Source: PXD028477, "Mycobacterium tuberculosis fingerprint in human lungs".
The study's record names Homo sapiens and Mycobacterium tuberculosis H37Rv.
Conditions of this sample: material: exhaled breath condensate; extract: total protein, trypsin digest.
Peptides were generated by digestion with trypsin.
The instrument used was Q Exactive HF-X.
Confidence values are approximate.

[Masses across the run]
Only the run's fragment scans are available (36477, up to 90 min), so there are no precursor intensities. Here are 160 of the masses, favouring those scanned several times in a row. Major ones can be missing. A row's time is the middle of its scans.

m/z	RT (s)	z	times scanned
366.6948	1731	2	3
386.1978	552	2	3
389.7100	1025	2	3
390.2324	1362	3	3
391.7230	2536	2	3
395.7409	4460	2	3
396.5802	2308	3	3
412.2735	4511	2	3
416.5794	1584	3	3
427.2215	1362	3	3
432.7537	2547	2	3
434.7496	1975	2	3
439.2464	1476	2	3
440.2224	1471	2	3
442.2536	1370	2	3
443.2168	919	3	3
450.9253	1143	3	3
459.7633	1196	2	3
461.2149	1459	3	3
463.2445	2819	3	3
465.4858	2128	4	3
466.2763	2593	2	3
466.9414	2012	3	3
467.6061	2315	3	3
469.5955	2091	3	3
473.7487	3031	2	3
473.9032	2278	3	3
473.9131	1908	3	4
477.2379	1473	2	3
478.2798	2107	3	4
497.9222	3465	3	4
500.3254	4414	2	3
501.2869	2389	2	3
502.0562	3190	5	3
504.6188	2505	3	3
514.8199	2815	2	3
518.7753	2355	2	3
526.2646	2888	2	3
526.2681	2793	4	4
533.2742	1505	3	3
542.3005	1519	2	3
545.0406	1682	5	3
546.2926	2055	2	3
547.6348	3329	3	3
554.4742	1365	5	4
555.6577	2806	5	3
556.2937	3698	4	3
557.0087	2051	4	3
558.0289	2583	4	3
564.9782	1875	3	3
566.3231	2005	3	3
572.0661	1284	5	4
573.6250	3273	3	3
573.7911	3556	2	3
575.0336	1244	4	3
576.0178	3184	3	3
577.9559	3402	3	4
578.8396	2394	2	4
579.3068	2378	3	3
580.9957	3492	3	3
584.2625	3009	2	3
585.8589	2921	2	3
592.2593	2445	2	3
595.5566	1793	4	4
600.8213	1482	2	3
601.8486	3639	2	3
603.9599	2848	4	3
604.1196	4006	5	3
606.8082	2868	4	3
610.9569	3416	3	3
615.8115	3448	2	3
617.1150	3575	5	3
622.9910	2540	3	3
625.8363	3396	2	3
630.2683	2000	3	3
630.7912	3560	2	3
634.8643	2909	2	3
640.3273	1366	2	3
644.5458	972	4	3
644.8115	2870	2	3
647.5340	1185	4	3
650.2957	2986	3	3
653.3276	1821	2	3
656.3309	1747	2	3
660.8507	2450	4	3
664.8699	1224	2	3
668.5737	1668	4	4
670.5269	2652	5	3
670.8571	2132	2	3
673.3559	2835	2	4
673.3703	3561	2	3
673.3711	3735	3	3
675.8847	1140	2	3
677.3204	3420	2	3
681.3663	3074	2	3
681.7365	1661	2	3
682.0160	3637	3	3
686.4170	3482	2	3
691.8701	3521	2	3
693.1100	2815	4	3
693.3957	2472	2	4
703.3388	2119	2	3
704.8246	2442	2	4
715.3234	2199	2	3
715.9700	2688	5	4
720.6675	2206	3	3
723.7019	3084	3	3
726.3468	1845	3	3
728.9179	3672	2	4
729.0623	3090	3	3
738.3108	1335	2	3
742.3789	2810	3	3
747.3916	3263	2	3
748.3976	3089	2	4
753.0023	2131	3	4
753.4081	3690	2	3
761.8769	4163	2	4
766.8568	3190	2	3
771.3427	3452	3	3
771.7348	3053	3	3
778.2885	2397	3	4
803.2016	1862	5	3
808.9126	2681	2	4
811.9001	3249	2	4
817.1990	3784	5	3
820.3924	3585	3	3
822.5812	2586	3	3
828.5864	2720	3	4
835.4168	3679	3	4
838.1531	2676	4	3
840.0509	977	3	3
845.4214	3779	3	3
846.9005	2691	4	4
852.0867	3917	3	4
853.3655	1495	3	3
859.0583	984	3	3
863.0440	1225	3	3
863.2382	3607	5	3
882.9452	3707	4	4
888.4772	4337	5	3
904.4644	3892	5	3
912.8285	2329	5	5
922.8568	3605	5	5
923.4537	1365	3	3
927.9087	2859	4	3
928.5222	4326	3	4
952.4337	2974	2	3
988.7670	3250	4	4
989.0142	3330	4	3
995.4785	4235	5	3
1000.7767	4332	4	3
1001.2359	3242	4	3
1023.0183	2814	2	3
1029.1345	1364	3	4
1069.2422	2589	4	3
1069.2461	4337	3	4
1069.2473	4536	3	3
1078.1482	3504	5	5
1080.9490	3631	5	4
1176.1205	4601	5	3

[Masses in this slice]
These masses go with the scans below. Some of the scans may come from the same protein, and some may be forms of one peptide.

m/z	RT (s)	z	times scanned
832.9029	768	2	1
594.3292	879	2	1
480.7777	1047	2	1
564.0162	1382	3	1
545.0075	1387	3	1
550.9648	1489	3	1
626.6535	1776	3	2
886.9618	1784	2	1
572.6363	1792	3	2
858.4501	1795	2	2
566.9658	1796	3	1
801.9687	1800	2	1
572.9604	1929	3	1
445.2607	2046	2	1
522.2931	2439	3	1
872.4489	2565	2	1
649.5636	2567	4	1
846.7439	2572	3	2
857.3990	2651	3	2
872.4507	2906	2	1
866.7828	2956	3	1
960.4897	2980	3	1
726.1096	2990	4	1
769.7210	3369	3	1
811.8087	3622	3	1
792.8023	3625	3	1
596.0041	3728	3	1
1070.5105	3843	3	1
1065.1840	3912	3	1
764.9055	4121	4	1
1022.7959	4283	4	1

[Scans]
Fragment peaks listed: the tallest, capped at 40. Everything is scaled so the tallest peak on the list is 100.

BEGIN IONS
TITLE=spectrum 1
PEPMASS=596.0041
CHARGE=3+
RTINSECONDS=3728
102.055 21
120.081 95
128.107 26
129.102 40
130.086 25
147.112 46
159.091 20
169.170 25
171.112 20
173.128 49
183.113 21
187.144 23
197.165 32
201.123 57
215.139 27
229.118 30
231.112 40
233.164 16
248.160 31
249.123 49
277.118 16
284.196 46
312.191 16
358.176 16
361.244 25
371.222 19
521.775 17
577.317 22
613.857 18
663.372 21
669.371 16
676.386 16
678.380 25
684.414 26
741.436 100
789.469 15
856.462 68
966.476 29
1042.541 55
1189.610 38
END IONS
Assigned peaks: 684.414 = y6; 741.436 = y7 +G; 856.462 = y8 +D; 1042.541 = y9 +W; 521.775 = y9++; 1189.610 = y10 +F; 201.123 = b2 +VT; 183.113 = b2-H2O; 173.128 = a2; 171.112 = int. IG; 187.144 = int. TI-CO; 215.139 = int. TI; 284.196 = int. IGL; 120.081 = F immonium; 159.091 = W immonium
Match: VTIGLLFWDGPGK(cam)GLR, probability 35%

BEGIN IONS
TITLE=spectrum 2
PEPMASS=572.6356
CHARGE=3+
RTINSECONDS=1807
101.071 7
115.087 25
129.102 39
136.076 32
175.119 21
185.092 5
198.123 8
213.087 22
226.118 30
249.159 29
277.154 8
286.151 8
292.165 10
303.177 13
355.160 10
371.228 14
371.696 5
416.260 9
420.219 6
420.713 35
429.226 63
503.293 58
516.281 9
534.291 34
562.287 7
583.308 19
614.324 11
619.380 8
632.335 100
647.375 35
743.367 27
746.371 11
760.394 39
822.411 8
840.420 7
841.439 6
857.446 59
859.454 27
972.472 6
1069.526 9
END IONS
Assigned peaks: 175.119 = y1 +R; 303.177 = y2 +Q; 416.260 = y3 +I; 503.293 = y4 +S; 632.335 = y5 +E; 760.394 = y6 +Q; 857.446 = y7 +P; 429.226 = y7++; 972.472 = y8 +D; 1069.526 = y9 +P; 277.154 = b2 +LY; 534.291 = b4 +KE; 647.375 = b5 +L; 859.454 = b7 +PD; 286.151 = y2-NH3; 614.324 = y5-H2O; 743.367 = y6-NH3; 371.696 = y6-H2O++; 840.420 = y7-NH3; 420.219 = y7-H2O++; 420.713 = y7-NH3++; 516.281 = b4-H2O; 841.439 = b7-H2O; 249.159 = a2; 619.380 = a5; 185.092 = int. PD-CO; 198.123 = int. PQ-CO; 213.087 = int. PD; 226.118 = int. PQ; 292.165 = int. YK; 355.160 = int. PQE; 371.228 = int. KEL; 101.071 = Q immonium; 136.076 = Y immonium
Match: LYKELPDPQESIQR, probability 99%

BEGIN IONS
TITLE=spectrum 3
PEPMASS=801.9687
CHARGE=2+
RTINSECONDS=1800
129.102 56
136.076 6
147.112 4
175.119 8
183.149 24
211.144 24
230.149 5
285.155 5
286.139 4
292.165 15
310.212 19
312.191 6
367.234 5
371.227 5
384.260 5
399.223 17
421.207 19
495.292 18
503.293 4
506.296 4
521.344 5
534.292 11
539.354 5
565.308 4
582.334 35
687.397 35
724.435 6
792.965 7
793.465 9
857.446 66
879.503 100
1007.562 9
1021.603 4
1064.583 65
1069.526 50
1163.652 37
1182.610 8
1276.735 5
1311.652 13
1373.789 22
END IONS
Assigned peaks: 175.119 = y1 +R; 582.334 = y6; 879.503 = y9 +PSI; 1007.562 = y10 +Q; 1064.583 = y11 +G; 1163.652 = y12 +V; 1276.735 = y13 +I; 1373.789 = y14 +P; 687.397 = y14++; 230.149 = b2 +KT; 539.354 = b5 +PIV; 724.435 = b7 +GQ; 1021.603 = b10 +PSI; 565.308 = y6-NH3; 521.344 = b5-H2O; 792.965 = precursor-H2O++; 183.149 = int. PI-CO; 211.144 = int. PI; 285.155 = int. VGQ; 310.212 = int. PIV; 312.191 = int. TPI; 367.234 = int. PIVG; 495.292 = int. PIVGQ; 793.465 = precursor-H2O++ iso1
Match: KTPIVGQPSIPGGPVR, probability 99%

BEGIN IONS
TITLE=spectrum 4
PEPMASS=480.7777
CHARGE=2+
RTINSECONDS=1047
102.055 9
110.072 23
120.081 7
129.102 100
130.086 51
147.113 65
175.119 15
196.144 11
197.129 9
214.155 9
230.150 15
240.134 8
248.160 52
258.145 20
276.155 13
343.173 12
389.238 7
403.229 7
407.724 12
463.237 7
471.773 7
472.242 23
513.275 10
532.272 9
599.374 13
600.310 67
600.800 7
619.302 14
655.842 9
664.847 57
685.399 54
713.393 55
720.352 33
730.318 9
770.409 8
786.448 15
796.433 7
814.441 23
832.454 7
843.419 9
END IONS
Assigned peaks: 147.113 = y1 +K; 248.160 = y2 +T; 343.173 = b3 +RAD; 600.310 = b6 +LSG; 713.393 = b7 +I; 814.441 = b8 +T; 407.724 = b8++; 129.102 = y1-H2O; 130.086 = y1-NH3; 230.150 = y2-H2O; 796.433 = b8-H2O; 685.399 = a7; 786.448 = a8; 471.773 = precursor-H2O++; 240.134 = int. LSG-H2O; 258.145 = int. LSG
Match: RADLSGITK, probability 98%

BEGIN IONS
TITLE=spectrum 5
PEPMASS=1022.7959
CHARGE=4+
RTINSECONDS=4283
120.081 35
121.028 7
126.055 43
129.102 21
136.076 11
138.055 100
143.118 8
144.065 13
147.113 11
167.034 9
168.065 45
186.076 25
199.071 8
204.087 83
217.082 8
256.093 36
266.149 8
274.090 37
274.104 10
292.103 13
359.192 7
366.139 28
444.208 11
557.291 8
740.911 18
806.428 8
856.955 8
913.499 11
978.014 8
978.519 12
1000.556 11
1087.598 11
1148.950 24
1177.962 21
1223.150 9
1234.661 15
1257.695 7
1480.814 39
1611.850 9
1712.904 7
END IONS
Assigned peaks: 147.113 = y1 +K; 1480.814 = y13; 740.911 = y13++; 1611.850 = y14 +M; 806.428 = y14++; 1712.904 = y15 +T; 856.955 = y15++; 913.499 = y16++ +L; 978.014 = y17++ +E; 1223.150 = y21++; 1148.950 = y30+++; 1177.962 = y31+++ +S; 1234.661 = y33+++ +GL; 217.082 = b2 +DT; 274.104 = b3 +G; 444.208 = b5 +LG; 557.291 = b6 +L; 129.102 = y1-H2O; 199.071 = b2-H2O; 256.093 = b3-H2O; 120.081 = F immonium; 136.076 = Y immonium; 978.519 = y17++ iso1
Match: DTGLGLSPTASLRVFQPFFVELTMPYSVIRGEAFTLK, probability 90%

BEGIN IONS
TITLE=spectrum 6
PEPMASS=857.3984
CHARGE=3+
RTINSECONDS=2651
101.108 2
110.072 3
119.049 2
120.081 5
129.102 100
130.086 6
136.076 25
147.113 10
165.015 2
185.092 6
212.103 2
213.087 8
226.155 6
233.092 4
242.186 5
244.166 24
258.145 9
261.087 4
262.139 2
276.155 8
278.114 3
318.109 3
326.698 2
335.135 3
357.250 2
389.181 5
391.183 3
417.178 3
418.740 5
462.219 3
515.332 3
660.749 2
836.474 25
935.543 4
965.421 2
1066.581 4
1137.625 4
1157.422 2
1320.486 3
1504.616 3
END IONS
Assigned peaks: no assignments
Match: no confident match

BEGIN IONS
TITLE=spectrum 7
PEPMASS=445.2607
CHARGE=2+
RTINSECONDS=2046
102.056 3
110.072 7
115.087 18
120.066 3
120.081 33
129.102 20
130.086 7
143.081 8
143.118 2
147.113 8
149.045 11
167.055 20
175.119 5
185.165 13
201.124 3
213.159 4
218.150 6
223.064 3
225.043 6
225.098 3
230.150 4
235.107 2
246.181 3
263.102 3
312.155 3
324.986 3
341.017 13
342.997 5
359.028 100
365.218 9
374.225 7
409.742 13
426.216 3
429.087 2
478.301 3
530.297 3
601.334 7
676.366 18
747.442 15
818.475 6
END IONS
Assigned peaks: 147.113 = y1 +K; 218.150 = y2 +A; 365.218 = y3 +F; 478.301 = y4 +L; 747.442 = y7 +VTS(-h2o); 374.225 = y7++; 818.475 = y8 +A; 409.742 = y8++; 143.081 = b2 +AA; 129.102 = y1-H2O; 130.086 = y1-NH3; 201.124 = y2-NH3; 530.297 = y5-NH3; 115.087 = a2; 120.081 = F immonium
Match: AAVTS(-h2o)LFAK, probability 55%; else AAVT(-h2o)SLFAK, probability 35%

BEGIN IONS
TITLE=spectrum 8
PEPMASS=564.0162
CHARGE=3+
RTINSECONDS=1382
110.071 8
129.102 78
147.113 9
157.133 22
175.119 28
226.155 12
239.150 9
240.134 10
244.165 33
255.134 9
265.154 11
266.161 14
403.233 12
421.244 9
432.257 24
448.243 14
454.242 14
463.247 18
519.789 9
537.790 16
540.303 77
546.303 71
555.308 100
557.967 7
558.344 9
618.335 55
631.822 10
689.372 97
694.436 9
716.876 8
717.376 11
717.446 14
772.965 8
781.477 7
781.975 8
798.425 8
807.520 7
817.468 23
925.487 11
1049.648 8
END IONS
Assigned peaks: 147.113 = y1 +K; 244.165 = y2 +P; 694.436 = y5 +K(cam)HK; 807.520 = y6 +L; 1049.648 = y8 +EL; 717.446 = y12++; 781.477 = y13++ +Q; 129.102 = y1-H2O; 226.155 = y2-H2O; 772.965 = y13-NH3++; 239.150 = b2-H2O; 240.134 = b2-NH3; 558.344 = precursor-NH3+++; 110.071 = H immonium; 781.975 = y13++ iso1
Match: KQTALVELLK(cam)HKPK, probability 15%; else KQTALVELLKHK(cam)PK, probability 15%; else KQTALVELLKH(cam)KPK, probability 10%

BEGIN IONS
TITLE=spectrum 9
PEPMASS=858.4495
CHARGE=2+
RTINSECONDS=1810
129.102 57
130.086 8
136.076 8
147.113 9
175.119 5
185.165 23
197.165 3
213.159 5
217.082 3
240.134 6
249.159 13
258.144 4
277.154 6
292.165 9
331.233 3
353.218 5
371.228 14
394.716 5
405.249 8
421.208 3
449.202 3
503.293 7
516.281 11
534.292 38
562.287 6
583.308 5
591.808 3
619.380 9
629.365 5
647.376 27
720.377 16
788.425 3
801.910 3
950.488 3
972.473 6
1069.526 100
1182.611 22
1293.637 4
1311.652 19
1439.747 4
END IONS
Same neutral mass as scan 2, in a different charge state and at about the same time. The peaks in common include scan 2's b2, b4, b5, y1, y4, y8 and y9.
Assigned peaks: 175.119 = y1 +R; 503.293 = y4 +SIQ; 972.473 = y8; 1069.526 = y9 +P; 1182.611 = y10 +L; 591.808 = y10++; 1311.652 = y11 +E; 1439.747 = y12 +K; 720.377 = y12++; 801.910 = y13++ +Y; 277.154 = b2 +LY; 405.249 = b3 +K; 534.292 = b4 +E; 647.376 = b5 +L; 1293.637 = y11-H2O; 516.281 = b4-H2O; 629.365 = b5-H2O; 249.159 = a2; 619.380 = a5; 217.082 = int. ES; 240.134 = int. KE-H2O; 258.144 = int. KE; 292.165 = int. YK; 353.218 = int. KEL-H2O; 371.228 = int. KEL; 421.208 = int. YKE; 136.076 = Y immonium
Match: LYKELPDPQESIQR, probability 99%

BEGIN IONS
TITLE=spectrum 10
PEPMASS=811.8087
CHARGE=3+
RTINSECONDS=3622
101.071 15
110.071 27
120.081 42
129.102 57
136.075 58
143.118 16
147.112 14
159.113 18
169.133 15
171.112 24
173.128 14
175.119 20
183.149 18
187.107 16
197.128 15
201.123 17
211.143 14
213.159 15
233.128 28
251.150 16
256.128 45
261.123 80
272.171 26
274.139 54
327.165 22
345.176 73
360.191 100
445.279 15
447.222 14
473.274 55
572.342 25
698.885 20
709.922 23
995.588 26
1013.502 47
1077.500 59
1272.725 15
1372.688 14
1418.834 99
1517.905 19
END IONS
Assigned peaks: 147.112 = y1 +K; 1418.834 = y12; 709.922 = y12++; 1517.905 = y13 +V; 995.588 = y17++; 274.139 = b3 +SSV; 345.176 = b4 +A; 129.102 = y1-H2O; 256.128 = b3-H2O; 327.165 = b4-H2O; 360.191 = int. VPY; 473.274 = int. PYVI; 572.342 = int. PYVIV; 110.071 = H immonium; 136.075 = Y immonium
Match: SSVAVPYVIVPLK(cam)IGLHEVEVK, probability 15%; else SSVAVPYVIVPLKIGLH(cam)EVEVK, probability 15%

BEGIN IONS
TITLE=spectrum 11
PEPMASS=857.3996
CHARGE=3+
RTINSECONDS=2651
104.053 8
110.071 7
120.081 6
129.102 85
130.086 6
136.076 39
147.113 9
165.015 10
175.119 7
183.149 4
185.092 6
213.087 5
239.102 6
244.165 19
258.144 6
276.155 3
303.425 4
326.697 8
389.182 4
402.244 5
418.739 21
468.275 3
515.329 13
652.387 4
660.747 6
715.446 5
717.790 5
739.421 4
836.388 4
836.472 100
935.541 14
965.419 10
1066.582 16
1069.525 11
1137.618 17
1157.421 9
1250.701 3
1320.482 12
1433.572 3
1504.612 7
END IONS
Assigned peaks: no assignments
Match: not identified

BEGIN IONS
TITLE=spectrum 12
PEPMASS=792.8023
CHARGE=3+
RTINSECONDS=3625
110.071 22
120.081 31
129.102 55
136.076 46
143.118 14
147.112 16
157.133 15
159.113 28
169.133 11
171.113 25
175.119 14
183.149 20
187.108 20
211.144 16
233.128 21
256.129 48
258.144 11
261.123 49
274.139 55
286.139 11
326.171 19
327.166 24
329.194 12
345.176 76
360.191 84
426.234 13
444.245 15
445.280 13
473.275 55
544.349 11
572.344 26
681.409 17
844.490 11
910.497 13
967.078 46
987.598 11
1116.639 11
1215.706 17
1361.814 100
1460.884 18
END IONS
Assigned peaks: 147.112 = y1 +K; 910.497 = y8; 1361.814 = y12; 681.409 = y12++; 1460.884 = y13 +V; 967.078 = y17++; 274.139 = b3 +SSV; 345.176 = b4 +A; 444.245 = b5 +V; 129.102 = y1-H2O; 256.129 = b3-H2O; 327.166 = b4-H2O; 426.234 = b5-H2O; 143.118 = int. VA-CO; 159.113 = int. SV-CO; 171.113 = int. VA; 183.149 = int. PL-CO; 187.108 = int. SV; 211.144 = int. PL; 233.128 = int. PY-CO; 258.144 = int. SVA; 261.123 = int. PY; 360.191 = int. VPY; 473.275 = int. PYVI; 572.344 = int. PYVIV; 110.071 = H immonium; 136.076 = Y immonium
Match: SSVAVPYVIVPLKIGLHEVEVK, probability 90%

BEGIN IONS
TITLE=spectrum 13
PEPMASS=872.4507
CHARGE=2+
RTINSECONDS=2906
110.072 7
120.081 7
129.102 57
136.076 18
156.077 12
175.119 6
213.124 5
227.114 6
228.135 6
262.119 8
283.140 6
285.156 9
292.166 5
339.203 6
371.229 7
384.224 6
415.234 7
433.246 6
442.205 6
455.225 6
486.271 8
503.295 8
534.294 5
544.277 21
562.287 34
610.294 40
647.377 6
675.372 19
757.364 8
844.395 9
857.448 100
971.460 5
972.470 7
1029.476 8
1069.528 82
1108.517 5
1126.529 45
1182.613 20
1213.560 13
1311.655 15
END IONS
Against scan 2, the neutral mass is about 28.00 Da heavier. Recurring here: that scan's y1, y4, y7, y8 and y9. Shifted by that mass: that scan's b4 to 562.287, b5 to 675.372.
Assigned peaks: 175.119 = y1 +R; 503.295 = y4 +SIQ; 857.448 = y7 +PQE; 972.470 = y8 +D; 1069.528 = y9 +P; 1182.613 = y10 +L; 1311.655 = y11 +E; 433.246 = b3 +(fo)-LYK; 562.287 = b4 +E; 675.372 = b5 +L; 486.271 = y4-NH3; 415.234 = b3-H2O; 544.277 = b4-H2O; 534.294 = a4; 647.377 = a5; 292.166 = int. YK; 371.229 = int. KEL; 136.076 = Y immonium
Match: (fo)-LYKELPDPQESIQR, probability 60%; else LYK(fo)ELPDPQESIQR, probability 25%

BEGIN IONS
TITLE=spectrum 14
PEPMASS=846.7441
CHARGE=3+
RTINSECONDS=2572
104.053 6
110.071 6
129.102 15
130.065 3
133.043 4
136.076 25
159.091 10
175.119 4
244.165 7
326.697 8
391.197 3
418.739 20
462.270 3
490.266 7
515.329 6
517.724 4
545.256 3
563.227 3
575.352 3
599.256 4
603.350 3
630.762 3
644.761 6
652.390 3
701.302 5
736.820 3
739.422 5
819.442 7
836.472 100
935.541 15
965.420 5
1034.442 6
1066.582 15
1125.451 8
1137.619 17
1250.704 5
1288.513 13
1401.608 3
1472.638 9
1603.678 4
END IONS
Assigned peaks: 175.119 = y1 +R; 515.329 = y5; 652.390 = y6 +H; 326.697 = y6++; 739.422 = y7 +S; 836.472 = y8 +P; 418.739 = y8++; 935.541 = y9 +V; 1066.582 = y10 +M; 1137.619 = y11 +A; 1250.704 = y12 +L; 545.256 = b5; 965.420 = b8 +YQE; 1125.451 = b9 +C(cam); 563.227 = b9++; 1288.513 = b10 +Y; 644.761 = b10++; 1401.608 = b11 +L; 701.302 = b11++; 1472.638 = b12 +A; 736.820 = b12++; 1603.678 = b13 +M; 819.442 = y8-NH3; 104.053 = M immonium; 110.071 = H immonium; 133.043 = C(cam) immonium; 136.076 = Y immonium
Match: KSVDDYQEC(cam)YLAMVPSHAVVAR, probability 99%

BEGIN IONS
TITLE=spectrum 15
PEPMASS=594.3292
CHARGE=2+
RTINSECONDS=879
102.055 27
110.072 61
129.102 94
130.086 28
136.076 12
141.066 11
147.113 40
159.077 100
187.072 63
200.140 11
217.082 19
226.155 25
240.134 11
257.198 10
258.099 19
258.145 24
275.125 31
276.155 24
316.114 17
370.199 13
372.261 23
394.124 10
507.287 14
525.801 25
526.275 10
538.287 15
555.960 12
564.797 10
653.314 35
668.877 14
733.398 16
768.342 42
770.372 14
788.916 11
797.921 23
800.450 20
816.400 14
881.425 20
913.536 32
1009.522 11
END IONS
Assigned peaks: 147.113 = y1 +K; 372.261 = y3 +PK; 800.450 = y7; 913.536 = y8 +L; 525.801 = y9++ +H; 275.125 = b2 +HH; 816.400 = b7; 129.102 = y1-H2O; 130.086 = y1-NH3; 257.198 = y2-H2O; 370.199 = b3-H2O; 102.055 = E immonium; 110.072 = H immonium
Match: HHLGLEEPKK, probability 99%

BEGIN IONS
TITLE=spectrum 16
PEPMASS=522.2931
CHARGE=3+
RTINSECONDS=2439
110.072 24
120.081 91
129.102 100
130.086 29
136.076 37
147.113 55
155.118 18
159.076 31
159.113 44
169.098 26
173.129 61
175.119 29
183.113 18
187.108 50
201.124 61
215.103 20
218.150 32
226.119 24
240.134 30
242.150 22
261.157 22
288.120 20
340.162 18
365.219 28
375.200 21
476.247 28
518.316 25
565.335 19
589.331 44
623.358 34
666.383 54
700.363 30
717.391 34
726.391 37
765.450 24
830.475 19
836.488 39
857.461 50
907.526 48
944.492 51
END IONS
Assigned peaks: 147.113 = y1 +K; 218.150 = y2 +A; 365.219 = y3 +F; 183.113 = y3++; 565.335 = y5 +SL; 666.383 = y6 +T; 765.450 = y7 +V; 836.488 = y8 +A; 907.526 = y9 +A; 518.316 = y10++ +K; 726.391 = y14++; 201.124 = b2 +LS; 129.102 = y1-H2O; 130.086 = y1-NH3; 717.391 = y14-H2O++; 173.129 = a2; 159.076 = int. SA; 242.150 = int. AAV; 288.120 = int. SAE; 120.081 = F immonium
Match: LSAEEKAAVTSLFAK, probability 99%

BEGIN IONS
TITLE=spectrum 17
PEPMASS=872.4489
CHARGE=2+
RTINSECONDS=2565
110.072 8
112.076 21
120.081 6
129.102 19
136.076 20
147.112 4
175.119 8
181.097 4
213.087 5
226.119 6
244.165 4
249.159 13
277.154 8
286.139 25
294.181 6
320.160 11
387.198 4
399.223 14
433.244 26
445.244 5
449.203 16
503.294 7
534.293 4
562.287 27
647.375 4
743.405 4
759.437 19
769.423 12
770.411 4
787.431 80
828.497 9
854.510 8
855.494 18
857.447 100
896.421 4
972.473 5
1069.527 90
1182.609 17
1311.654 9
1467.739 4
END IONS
Compared with scan 2, the neutral mass is about 28.00 Da heavier. Shared peaks include scan 2's b2, y1, y4, y7, y8 and y9. Shifted by that mass: that scan's b4 to 562.287.
Assigned peaks: 175.119 = y1 +R; 503.294 = y4 +SIQ; 857.447 = y7 +PQE; 972.473 = y8 +D; 1069.527 = y9 +P; 1182.609 = y10 +L; 1311.654 = y11 +E; 1467.739 = y12 +K(fo); 277.154 = b2 +LY; 433.244 = b3 +K(fo); 562.287 = b4 +E; 249.159 = a2; 534.293 = a4; 213.087 = int. PD; 226.119 = int. PQ; 286.139 = int. K(fo)E; 320.160 = int. YK(fo); 399.223 = int. K(fo)EL; 449.203 = int. YK(fo)E; 136.076 = Y immonium
Match: LYK(fo)ELPDPQESIQR, probability 90%

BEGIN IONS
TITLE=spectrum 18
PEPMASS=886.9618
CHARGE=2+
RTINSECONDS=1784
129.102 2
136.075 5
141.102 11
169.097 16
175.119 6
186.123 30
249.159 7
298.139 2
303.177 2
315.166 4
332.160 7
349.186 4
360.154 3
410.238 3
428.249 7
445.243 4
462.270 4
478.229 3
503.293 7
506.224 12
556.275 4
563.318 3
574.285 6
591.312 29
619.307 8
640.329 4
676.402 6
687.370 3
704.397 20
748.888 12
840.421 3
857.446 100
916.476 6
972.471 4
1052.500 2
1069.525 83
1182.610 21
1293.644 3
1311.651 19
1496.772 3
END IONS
Compared with scan 2, the neutral mass is about 57.02 Da heavier. Recurring here: scan 2's y1, y2, y4, y7, y8 and y9. Shifted by that mass: that scan's b4 to 591.312, b5 to 704.397, b7 to 916.476.
Assigned peaks: 175.119 = y1 +R; 303.177 = y2 +Q; 503.293 = y4 +SI; 857.446 = y7 +PQE; 972.471 = y8 +D; 1069.525 = y9 +P; 1182.610 = y10 +L; 1311.651 = y11 +E; 1496.772 = y12 +K(cam); 748.888 = y12++; 462.270 = b3 +LYK(cam); 591.312 = b4 +E; 704.397 = b5 +L; 916.476 = b7 +PD; 840.421 = y7-NH3; 478.229 = y8-NH3++; 1052.500 = y9-NH3; 1293.644 = y11-H2O; 445.243 = b3-NH3; 574.285 = b4-NH3; 687.370 = b5-NH3; 249.159 = a2; 563.318 = a4; 676.402 = a5; 315.166 = int. K(cam)E; 349.186 = int. YK(cam); 410.238 = int. K(cam)EL-H2O; 428.249 = int. K(cam)EL; 136.075 = Y immonium
Match: LYK(cam)ELPDPQESIQR, probability 90%

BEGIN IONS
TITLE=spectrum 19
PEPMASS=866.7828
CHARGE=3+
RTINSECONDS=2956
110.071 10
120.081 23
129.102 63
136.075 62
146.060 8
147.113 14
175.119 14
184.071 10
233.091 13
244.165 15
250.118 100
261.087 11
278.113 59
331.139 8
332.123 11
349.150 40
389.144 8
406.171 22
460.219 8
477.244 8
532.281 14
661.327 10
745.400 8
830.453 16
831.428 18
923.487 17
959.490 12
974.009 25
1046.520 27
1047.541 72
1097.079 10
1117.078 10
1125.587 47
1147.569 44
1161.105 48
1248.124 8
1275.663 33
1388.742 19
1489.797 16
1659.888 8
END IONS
Assigned peaks: 175.119 = y1 +R; 532.281 = y4 +TQQ; 661.327 = y5 +E; 831.428 = y7 +GL; 959.490 = y8 +Q; 1046.520 = y9 +S; 1147.569 = y10 +T; 1275.663 = y11 +K; 1388.742 = y12 +L; 1489.797 = y13 +T; 745.400 = y13++; 1659.888 = y15 +GL; 830.453 = y15++; 923.487 = y17++ +DA; 974.009 = y18++ +T; 1047.541 = y19++ +F; 1097.079 = y20++ +V; 1125.587 = y21++ +G; 1161.105 = y22++ +A; 278.113 = b2 +NY; 349.150 = b3 +A; 406.171 = b4 +G; 1117.078 = y21-NH3++; 261.087 = b2-NH3; 331.139 = b3-H2O; 332.123 = b3-NH3; 389.144 = b4-NH3; 250.118 = a2; 120.081 = F immonium; 136.075 = Y immonium
Match: NYAGVFTDAGLTLKTSQGLETQQR, probability 90%

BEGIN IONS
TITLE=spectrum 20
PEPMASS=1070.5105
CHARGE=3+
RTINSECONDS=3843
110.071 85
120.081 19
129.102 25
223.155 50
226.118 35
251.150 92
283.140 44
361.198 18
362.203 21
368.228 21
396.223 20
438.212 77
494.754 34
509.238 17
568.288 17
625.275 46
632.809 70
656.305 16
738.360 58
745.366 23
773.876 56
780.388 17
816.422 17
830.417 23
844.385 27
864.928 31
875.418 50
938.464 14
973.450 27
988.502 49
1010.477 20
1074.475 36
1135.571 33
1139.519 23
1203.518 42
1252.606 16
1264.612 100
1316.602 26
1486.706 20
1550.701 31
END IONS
Assigned peaks: 362.203 = y3 +TNK; 509.238 = y4 +M(ox); 656.305 = y5 +F; 844.385 = y7 +ST; 1074.475 = y9 +TE; 1203.518 = y10 +E; 1316.602 = y11 +L; 1550.701 = y13 +SF; 251.150 = b2 +HL; 625.275 = b5 +QMD; 738.360 = b6 +I; 875.418 = b7 +H; 438.212 = b7++; 988.502 = b8 +I; 494.754 = b8++; 1135.571 = b9 +F; 568.288 = b9++; 1264.612 = b10 +E; 632.809 = b10++; 745.366 = b12++ +PQ; 773.876 = b13++ +G; 830.417 = b14++ +I; 129.102 = y1-H2O; 780.388 = y7-CH4SO; 1010.477 = y9-CH4SO; 1139.519 = y10-CH4SO; 1252.606 = y11-CH4SO; 1486.706 = y13-CH4SO; 361.198 = b3-H2O; 864.928 = b15-H2O++; 938.464 = b16-H2O++; 223.155 = a2; 226.118 = int. PQ; 283.140 = int. PQG; 396.223 = int. PQGI; 110.071 = H immonium; 120.081 = F immonium
Match: HLQMDIHIFEPQGISFLETESTFM(ox)TNK, probability 99%

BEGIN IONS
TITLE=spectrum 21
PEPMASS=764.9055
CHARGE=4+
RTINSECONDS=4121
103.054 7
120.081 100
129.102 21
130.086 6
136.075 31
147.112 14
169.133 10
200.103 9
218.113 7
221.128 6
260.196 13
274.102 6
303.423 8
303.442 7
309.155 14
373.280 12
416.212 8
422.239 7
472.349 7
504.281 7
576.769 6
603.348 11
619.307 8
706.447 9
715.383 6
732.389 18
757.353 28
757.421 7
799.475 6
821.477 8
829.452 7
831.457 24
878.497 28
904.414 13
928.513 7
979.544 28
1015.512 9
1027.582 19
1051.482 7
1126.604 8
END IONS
Assigned peaks: 147.112 = y1 +K; 260.196 = y2 +L; 373.280 = y3 +I; 472.349 = y4 +V; 706.447 = y6 +AY; 821.477 = y7 +D; 878.497 = y8 +G; 979.544 = y9 +T; 1126.604 = y10 +F; 1015.512 = y18++; 504.281 = b4; 619.307 = b5 +D; 732.389 = b6 +L; 831.457 = b7 +V; 928.513 = b8 +P; 1027.582 = b9 +V; 129.102 = y1-H2O; 130.086 = y1-NH3; 274.102 = int. TGD; 309.155 = int. PPN; 422.239 = int. PPNL; 120.081 = F immonium; 136.075 = Y immonium
Match: VEKFDLVPVPPNLYGDFFTGDAYVILK, probability 99%

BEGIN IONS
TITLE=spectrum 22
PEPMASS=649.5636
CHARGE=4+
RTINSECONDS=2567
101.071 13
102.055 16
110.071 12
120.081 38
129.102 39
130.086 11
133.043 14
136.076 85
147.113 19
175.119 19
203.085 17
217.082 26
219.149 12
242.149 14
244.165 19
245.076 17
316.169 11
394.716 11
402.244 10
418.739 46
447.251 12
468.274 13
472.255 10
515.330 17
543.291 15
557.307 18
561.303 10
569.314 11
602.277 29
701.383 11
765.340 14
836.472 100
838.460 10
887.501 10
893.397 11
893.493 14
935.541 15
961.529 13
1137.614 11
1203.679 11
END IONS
Assigned peaks: 175.119 = y1 +R; 515.330 = y5; 836.472 = y8 +PSH; 418.739 = y8++; 935.541 = y9 +V; 468.274 = y9++; 1137.614 = y11 +AM; 569.314 = y11++; 602.277 = b5; 765.340 = b6 +Y; 893.397 = b7 +Q; 203.085 = int. AM; 316.169 = int. LAM; 101.071 = Q immonium; 102.055 = E immonium; 110.071 = H immonium; 133.043 = C(cam) immonium; 136.076 = Y immonium
Match: KSVDD(cam)YQEC(cam)YLAMVPSHAVVAR, probability 15%; else KSVD(cam)DYQEC(cam)YLAMVPSHAVVAR, probability 15%; else K(cam)SVDDYQEC(cam)YLAMVPSHAVVAR, probability 5%

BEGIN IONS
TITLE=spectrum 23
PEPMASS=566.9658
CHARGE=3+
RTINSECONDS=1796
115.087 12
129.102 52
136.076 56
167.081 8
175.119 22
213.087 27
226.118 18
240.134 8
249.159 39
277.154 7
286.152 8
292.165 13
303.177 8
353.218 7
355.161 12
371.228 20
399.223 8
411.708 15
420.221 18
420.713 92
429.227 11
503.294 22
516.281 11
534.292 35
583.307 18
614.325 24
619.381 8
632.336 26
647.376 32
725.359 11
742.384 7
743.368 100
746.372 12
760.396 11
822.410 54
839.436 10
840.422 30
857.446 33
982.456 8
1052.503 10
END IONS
Assigned peaks: no assignments
Match: no confident match

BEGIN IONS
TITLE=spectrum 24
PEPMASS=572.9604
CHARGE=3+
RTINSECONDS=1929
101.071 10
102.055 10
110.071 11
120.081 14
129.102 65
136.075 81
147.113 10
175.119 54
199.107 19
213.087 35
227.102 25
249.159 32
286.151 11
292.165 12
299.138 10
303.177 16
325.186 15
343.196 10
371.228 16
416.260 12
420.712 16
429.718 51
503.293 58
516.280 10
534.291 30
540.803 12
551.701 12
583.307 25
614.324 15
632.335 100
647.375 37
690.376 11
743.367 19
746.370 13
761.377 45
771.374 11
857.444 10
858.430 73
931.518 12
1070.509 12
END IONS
Against scan 2, the neutral mass is about 0.97 Da heavier. Shared peaks include that scan's b4, b5, y1, y2, y3, y4 and y5. Shifted by that mass, divided by the ion's charge: that scan's y6 to 761.377, y7 to 858.430, y7++ to 429.718, y9 to 1070.509.
Assigned peaks: 175.119 = y1 +R; 303.177 = y2 +Q; 416.260 = y3 +I; 503.293 = y4 +S; 632.335 = y5 +E; 761.377 = y6 +Q(deam); 858.430 = y7 +P; 429.718 = y7++; 1070.509 = y9 +PD; 534.291 = b4; 647.375 = b5 +L; 286.151 = y2-NH3; 614.324 = y5-H2O; 743.367 = y6-H2O; 420.712 = y7-H2O++; 516.280 = b4-H2O; 249.159 = a2; 199.107 = int. PQ(deam)-CO; 213.087 = int. PD; 227.102 = int. PQ(deam); 292.165 = int. YK; 371.228 = int. KEL; 101.071 = Q immonium; 102.055 = E immonium; 136.075 = Y immonium
Match: LYKELPDPQ(deam)ESIQR, probability 90%

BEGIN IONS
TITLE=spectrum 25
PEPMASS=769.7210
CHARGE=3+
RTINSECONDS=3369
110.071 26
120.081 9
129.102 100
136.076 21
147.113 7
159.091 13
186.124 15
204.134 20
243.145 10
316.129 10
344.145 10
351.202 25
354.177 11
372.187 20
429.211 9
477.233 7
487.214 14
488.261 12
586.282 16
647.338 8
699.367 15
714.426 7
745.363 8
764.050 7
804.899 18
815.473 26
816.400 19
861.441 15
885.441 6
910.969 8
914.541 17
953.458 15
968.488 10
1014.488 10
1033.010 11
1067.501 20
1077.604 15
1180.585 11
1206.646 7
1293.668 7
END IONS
Assigned peaks: 147.113 = y1 +K; 204.134 = y2 +G; 351.202 = y3 +F; 488.261 = y4 +H; 745.363 = y6 +QE; 816.400 = y7 +A; 953.458 = y8 +H; 477.233 = y8++; 1067.501 = y9 +N; 1180.585 = y10 +L; 1293.668 = y11 +L; 647.338 = y11++; 804.899 = y13++ +WE; 861.441 = y14++ +I; 910.969 = y15++ +V; 968.488 = y16++ +D; 1033.010 = y17++ +E; 243.145 = b3 +GGK; 372.187 = b4 +E; 487.214 = b5 +D; 586.282 = b6 +V; 699.367 = b7 +I; 885.441 = b8 +W; 1014.488 = b9 +E; 129.102 = y1-H2O; 186.124 = y2-H2O; 354.177 = b4-H2O; 764.050 = precursor-NH3+++; 316.129 = int. WE; 344.145 = int. EDV; 429.211 = int. IWE; 110.071 = H immonium; 120.081 = F immonium; 159.091 = W immonium
Match: GGKEDVIWELLNHAQEHFGK, probability 99%

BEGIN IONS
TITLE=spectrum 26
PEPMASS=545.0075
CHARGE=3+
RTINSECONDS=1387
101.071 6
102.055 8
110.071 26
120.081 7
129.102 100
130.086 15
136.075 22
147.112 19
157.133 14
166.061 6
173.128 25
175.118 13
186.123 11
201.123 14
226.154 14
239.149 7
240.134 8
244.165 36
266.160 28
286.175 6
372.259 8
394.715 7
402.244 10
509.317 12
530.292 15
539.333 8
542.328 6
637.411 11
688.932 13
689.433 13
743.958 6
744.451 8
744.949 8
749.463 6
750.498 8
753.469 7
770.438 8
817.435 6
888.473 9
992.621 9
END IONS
Assigned peaks: 147.112 = y1 +K; 244.165 = y2 +P; 372.259 = y3 +K; 509.317 = y4 +H; 637.411 = y5 +K; 750.498 = y6 +L; 992.621 = y8 +EL; 688.932 = y12++; 542.328 = b5; 770.438 = b7 +VE; 743.958 = b13++; 129.102 = y1-H2O; 130.086 = y1-NH3; 226.154 = y2-H2O; 744.451 = y13-NH3++; 239.149 = b2-H2O; 240.134 = b2-NH3; 539.333 = precursor-NH3+++; 286.175 = int. TAL; 101.071 = Q immonium; 102.055 = E immonium; 110.071 = H immonium; 689.433 = y12++ iso1; 744.949 = y13-NH3++ iso1
Match: KQTALVELLKHKPK, probability 99%

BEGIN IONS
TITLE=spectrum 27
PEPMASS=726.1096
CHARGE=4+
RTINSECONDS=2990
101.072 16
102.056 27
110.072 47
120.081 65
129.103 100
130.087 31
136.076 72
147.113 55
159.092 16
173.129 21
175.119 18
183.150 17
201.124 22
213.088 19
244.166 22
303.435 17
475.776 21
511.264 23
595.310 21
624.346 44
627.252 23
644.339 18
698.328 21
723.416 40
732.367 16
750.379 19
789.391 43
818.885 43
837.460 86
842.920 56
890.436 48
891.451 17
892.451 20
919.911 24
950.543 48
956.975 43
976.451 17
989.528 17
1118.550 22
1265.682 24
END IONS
Assigned peaks: 147.113 = y1 +K; 595.310 = y5; 732.367 = y6 +H; 789.391 = y7 +G; 890.436 = y8 +T; 1118.550 = y10 +EV; 818.885 = y15++; 919.911 = y17++ +SD; 976.451 = y18++ +L; 511.264 = b4; 624.346 = b5 +L; 723.416 = b6 +V; 837.460 = b7 +N; 950.543 = b8 +L; 475.776 = b8++; 1265.682 = b11 +LSD; 750.379 = b13++ +PD(na); 842.920 = b15++ +QG; 892.451 = b16++ +V; 956.975 = b17++ +E; 129.103 = y1-H2O; 130.087 = y1-NH3; 201.124 = y2-NH3; 213.088 = int. DP; 101.072 = Q immonium; 102.056 = E immonium; 110.072 = H immonium; 120.081 = F immonium
Match: RPQELVNLLSDPDQGVEVTGHFETAK, carrying a sodium ion in place of a proton (+21.982 Da) at an undetermined site, probability 90%

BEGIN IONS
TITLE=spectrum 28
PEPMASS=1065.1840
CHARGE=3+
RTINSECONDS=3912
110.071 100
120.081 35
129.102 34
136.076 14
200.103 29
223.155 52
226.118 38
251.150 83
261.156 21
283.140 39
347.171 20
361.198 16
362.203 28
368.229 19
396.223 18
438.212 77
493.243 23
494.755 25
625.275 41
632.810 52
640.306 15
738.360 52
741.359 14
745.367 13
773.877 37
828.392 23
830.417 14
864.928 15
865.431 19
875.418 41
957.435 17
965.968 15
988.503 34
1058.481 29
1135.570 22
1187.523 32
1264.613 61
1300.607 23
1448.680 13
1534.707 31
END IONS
Compared with scan 20, the neutral mass is about 15.98 Da lighter. Shared peaks include that scan's b8++, b9, b10, b10++, b12++, b13++, b14++ and y3. Shifted by that mass: scan 20's y7 to 828.392, y9 to 1058.481, y10 to 1187.523, y11 to 1300.607, y13 to 1534.707.
Assigned peaks: 261.156 = y2 +NK; 362.203 = y3 +T; 493.243 = y4 +M; 640.306 = y5 +F; 741.359 = y6 +T; 828.392 = y7 +S; 957.435 = y8 +E; 1058.481 = y9 +T; 1187.523 = y10 +E; 1300.607 = y11 +L; 1534.707 = y13 +SF; 251.150 = b2 +HL; 625.275 = b5 +QMD; 738.360 = b6 +I; 875.418 = b7 +H; 438.212 = b7++; 988.503 = b8 +I; 494.755 = b8++; 1135.570 = b9 +F; 1264.613 = b10 +E; 632.810 = b10++; 745.367 = b12++ +PQ; 773.877 = b13++ +G; 830.417 = b14++ +I; 129.102 = y1-H2O; 361.198 = b3-H2O; 864.928 = b15-H2O++; 223.155 = a2; 226.118 = int. PQ; 283.140 = int. PQG; 396.223 = int. PQGI; 110.071 = H immonium; 120.081 = F immonium; 865.431 = b15-H2O++ iso1
Match: HLQMDIHIFEPQGISFLETESTFMTNK, probability 99%

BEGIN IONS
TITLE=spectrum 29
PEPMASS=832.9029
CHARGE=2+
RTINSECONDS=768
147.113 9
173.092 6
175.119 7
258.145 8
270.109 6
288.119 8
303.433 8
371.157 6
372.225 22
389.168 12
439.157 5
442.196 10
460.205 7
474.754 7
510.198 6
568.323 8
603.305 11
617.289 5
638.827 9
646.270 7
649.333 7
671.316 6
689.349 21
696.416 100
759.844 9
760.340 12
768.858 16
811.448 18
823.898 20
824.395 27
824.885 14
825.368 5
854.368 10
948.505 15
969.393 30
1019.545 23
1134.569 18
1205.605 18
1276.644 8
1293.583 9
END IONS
Assigned peaks: 147.113 = y1 +K; 372.225 = y4 +PGA; 696.416 = y7 +PAR; 811.448 = y8 +D; 948.505 = y9 +H; 474.754 = y9++; 1019.545 = y10 +A; 1134.569 = y11 +D; 1205.605 = y12 +A; 603.305 = y12++; 1276.644 = y13 +A; 638.827 = y13++; 689.349 = y14++ +T; 173.092 = b2 +AT; 288.119 = b3 +D; 389.168 = b4 +T; 460.205 = b5 +A; 646.270 = b7 +AD; 854.368 = b9 +AH; 969.393 = b10 +D; 1293.583 = b13 +PAR; 258.145 = y3-NH3; 270.109 = b3-H2O; 371.157 = b4-H2O; 442.196 = b5-H2O; 823.898 = precursor-H2O++; 824.395 = precursor-NH3++; 439.157 = int. DAHD
Match: ATDTAADAHDPARPGAK, probability 99%

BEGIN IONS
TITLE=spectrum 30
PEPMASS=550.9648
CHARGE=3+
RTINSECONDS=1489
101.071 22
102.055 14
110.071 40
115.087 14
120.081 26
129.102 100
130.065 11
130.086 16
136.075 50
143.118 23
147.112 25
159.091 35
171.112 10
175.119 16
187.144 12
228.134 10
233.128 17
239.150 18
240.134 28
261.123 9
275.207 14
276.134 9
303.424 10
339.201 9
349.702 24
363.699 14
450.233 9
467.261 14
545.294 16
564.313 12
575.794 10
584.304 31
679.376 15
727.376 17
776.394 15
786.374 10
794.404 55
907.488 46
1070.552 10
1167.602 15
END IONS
Assigned peaks: 147.112 = y1 +K; 275.207 = y2 +K; 679.376 = y5 +EFQ; 794.404 = y6 +D; 907.488 = y7 +L; 1070.552 = y8 +Y; 1167.602 = y9 +P; 584.304 = y9++; 129.102 = y1-H2O; 130.086 = y1-NH3; 776.394 = y6-H2O; 575.794 = y9-NH3++; 239.150 = b2-H2O; 240.134 = b2-NH3; 120.081 = b2-H2O++; 339.201 = b3-NH3; 467.261 = b4-NH3; 564.313 = b5-NH3; 727.376 = b6-NH3; 363.699 = b6-H2O++; 101.071 = a1; 545.294 = precursor-NH3+++; 228.134 = int. VQ; 233.128 = int. PY-CO; 261.123 = int. PY; 276.134 = int. FQ; 102.055 = E immonium; 136.075 = Y immonium
Match: QKVQPYLDEFQKK, probability 99%

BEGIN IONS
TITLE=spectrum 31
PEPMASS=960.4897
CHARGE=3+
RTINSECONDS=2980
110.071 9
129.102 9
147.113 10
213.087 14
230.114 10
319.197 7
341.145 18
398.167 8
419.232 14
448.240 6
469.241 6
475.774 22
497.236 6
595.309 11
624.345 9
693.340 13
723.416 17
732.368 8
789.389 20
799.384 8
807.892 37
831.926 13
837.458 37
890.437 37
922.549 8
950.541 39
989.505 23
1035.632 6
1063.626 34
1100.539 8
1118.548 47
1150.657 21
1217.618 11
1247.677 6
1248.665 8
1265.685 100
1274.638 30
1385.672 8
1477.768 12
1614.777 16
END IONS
Compared with scan 27, the neutral mass is about 21.96 Da lighter. Recurring here: scan 27's b8++, b11, y1, y5, y6, y7, y8 and y10. Shifted by that mass, divided by the ion's charge: that scan's b15++ to 831.926, y15++ to 807.892.
Assigned peaks: 147.113 = y1 +K; 319.197 = y3 +TA; 448.240 = y4 +E; 595.309 = y5 +F; 732.368 = y6 +H; 789.389 = y7 +G; 890.437 = y8 +T; 989.505 = y9 +V; 1118.548 = y10 +E; 1217.618 = y11 +V; 1274.638 = y12 +G; 1614.777 = y15 +PDQ; 807.892 = y15++; 624.345 = b5; 723.416 = b6 +V; 837.458 = b7 +N; 419.232 = b7++; 950.541 = b8 +L; 475.774 = b8++; 1063.626 = b9 +L; 1150.657 = b10 +S; 1265.685 = b11 +D; 1477.768 = b13 +PD; 831.926 = b15++ +QG; 129.102 = y1-H2O; 1100.539 = y10-H2O; 1385.672 = y13-NH3; 693.340 = y13-NH3++; 799.384 = y15-NH3++; 1247.677 = b11-H2O; 1248.665 = b11-NH3; 922.549 = a8; 1035.632 = a9; 213.087 = int. DP; 341.145 = int. PDQ; 398.167 = int. PDQG; 497.236 = int. PDQGV; 110.071 = H immonium
Match: RPQELVNLLSDPDQGVEVTGHFETAK, probability 99%

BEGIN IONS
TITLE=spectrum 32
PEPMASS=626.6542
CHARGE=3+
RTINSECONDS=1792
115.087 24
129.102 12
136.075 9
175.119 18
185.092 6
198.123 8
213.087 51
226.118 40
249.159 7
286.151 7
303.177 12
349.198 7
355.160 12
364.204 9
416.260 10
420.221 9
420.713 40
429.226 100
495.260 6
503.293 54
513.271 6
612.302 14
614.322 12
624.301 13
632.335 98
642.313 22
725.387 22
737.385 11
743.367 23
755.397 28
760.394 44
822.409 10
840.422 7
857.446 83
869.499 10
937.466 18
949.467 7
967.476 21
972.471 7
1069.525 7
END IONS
Compared with scan 18, the neutral mass is about 105.03 Da heavier. Recurring here: scan 18's y1, y2, y4, y7, y8 and y9.
Assigned peaks: 175.119 = y1 +R; 303.177 = y2 +Q; 416.260 = y3 +I; 503.293 = y4 +S; 632.335 = y5 +E; 760.394 = y6 +Q; 857.446 = y7 +P; 429.226 = y7++; 972.471 = y8 +D; 1069.525 = y9 +P; 286.151 = y2-NH3; 614.322 = y5-H2O; 743.367 = y6-NH3; 840.422 = y7-NH3; 420.221 = y7-H2O++; 420.713 = y7-NH3++; 249.159 = a2; 185.092 = int. PD-CO; 198.123 = int. PQ-CO; 213.087 = int. PD; 226.118 = int. PQ; 355.160 = int. PQE; 136.075 = Y immonium
Match: LYK(hex)ELPDPQESIQR, probability 90%

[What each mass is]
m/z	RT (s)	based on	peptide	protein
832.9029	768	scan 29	ATDTAADAHDPARPGAK	-
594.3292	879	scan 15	HHLGLEEPKK	IGFBP2
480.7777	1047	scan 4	RADLSGITK	-
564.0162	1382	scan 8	KQTALVELLK(cam)HKPK (only a guess)	-
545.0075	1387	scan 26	KQTALVELLKHKPK	-
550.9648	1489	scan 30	QKVQPYLDEFQKK	-
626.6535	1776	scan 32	LYK(hex)ELPDPQESIQR	-
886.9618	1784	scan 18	LYK(cam)ELPDPQESIQR	-
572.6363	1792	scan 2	LYKELPDPQESIQR	-
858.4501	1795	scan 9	LYKELPDPQESIQR	-
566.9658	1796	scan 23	unknown	-
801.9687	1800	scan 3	KTPIVGQPSIPGGPVR	-
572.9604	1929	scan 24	LYKELPDPQ(deam)ESIQR	-
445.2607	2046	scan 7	AAVTS(-h2o)LFAK (site uncertain)	-
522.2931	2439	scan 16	LSAEEKAAVTSLFAK	-
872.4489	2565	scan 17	LYK(fo)ELPDPQESIQR	-
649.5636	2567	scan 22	KSVDD(cam)YQEC(cam)YLAMVPSHAVVAR (only a guess)	-
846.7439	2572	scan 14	KSVDDYQEC(cam)YLAMVPSHAVVAR	-
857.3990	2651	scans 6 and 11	unknown	-
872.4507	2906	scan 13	(fo)-LYKELPDPQESIQR (site uncertain)	-
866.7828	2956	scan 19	NYAGVFTDAGLTLKTSQGLETQQR	-
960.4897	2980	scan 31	RPQELVNLLSDPDQGVEVTGHFETAK	-
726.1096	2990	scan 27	RPQELVNLLSDPDQGVEVTGHFETAK with a sodium ion in place of a proton (+21.982 Da) (unlocalised)	-
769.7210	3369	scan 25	GGKEDVIWELLNHAQEHFGK	-
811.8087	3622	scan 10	SSVAVPYVIVPLK(cam)IGLHEVEVK (only a guess)	-
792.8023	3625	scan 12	SSVAVPYVIVPLKIGLHEVEVK	-
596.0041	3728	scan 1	VTIGLLFWDGPGK(cam)GLR (only a guess)	-
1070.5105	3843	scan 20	HLQMDIHIFEPQGISFLETESTFM(ox)TNK	-
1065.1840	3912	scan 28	HLQMDIHIFEPQGISFLETESTFMTNK	-
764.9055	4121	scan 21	VEKFDLVPVPPNLYGDFFTGDAYVILK	-
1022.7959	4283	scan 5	DTGLGLSPTASLRVFQPFFVELTMPYSVIRGEAFTLK	-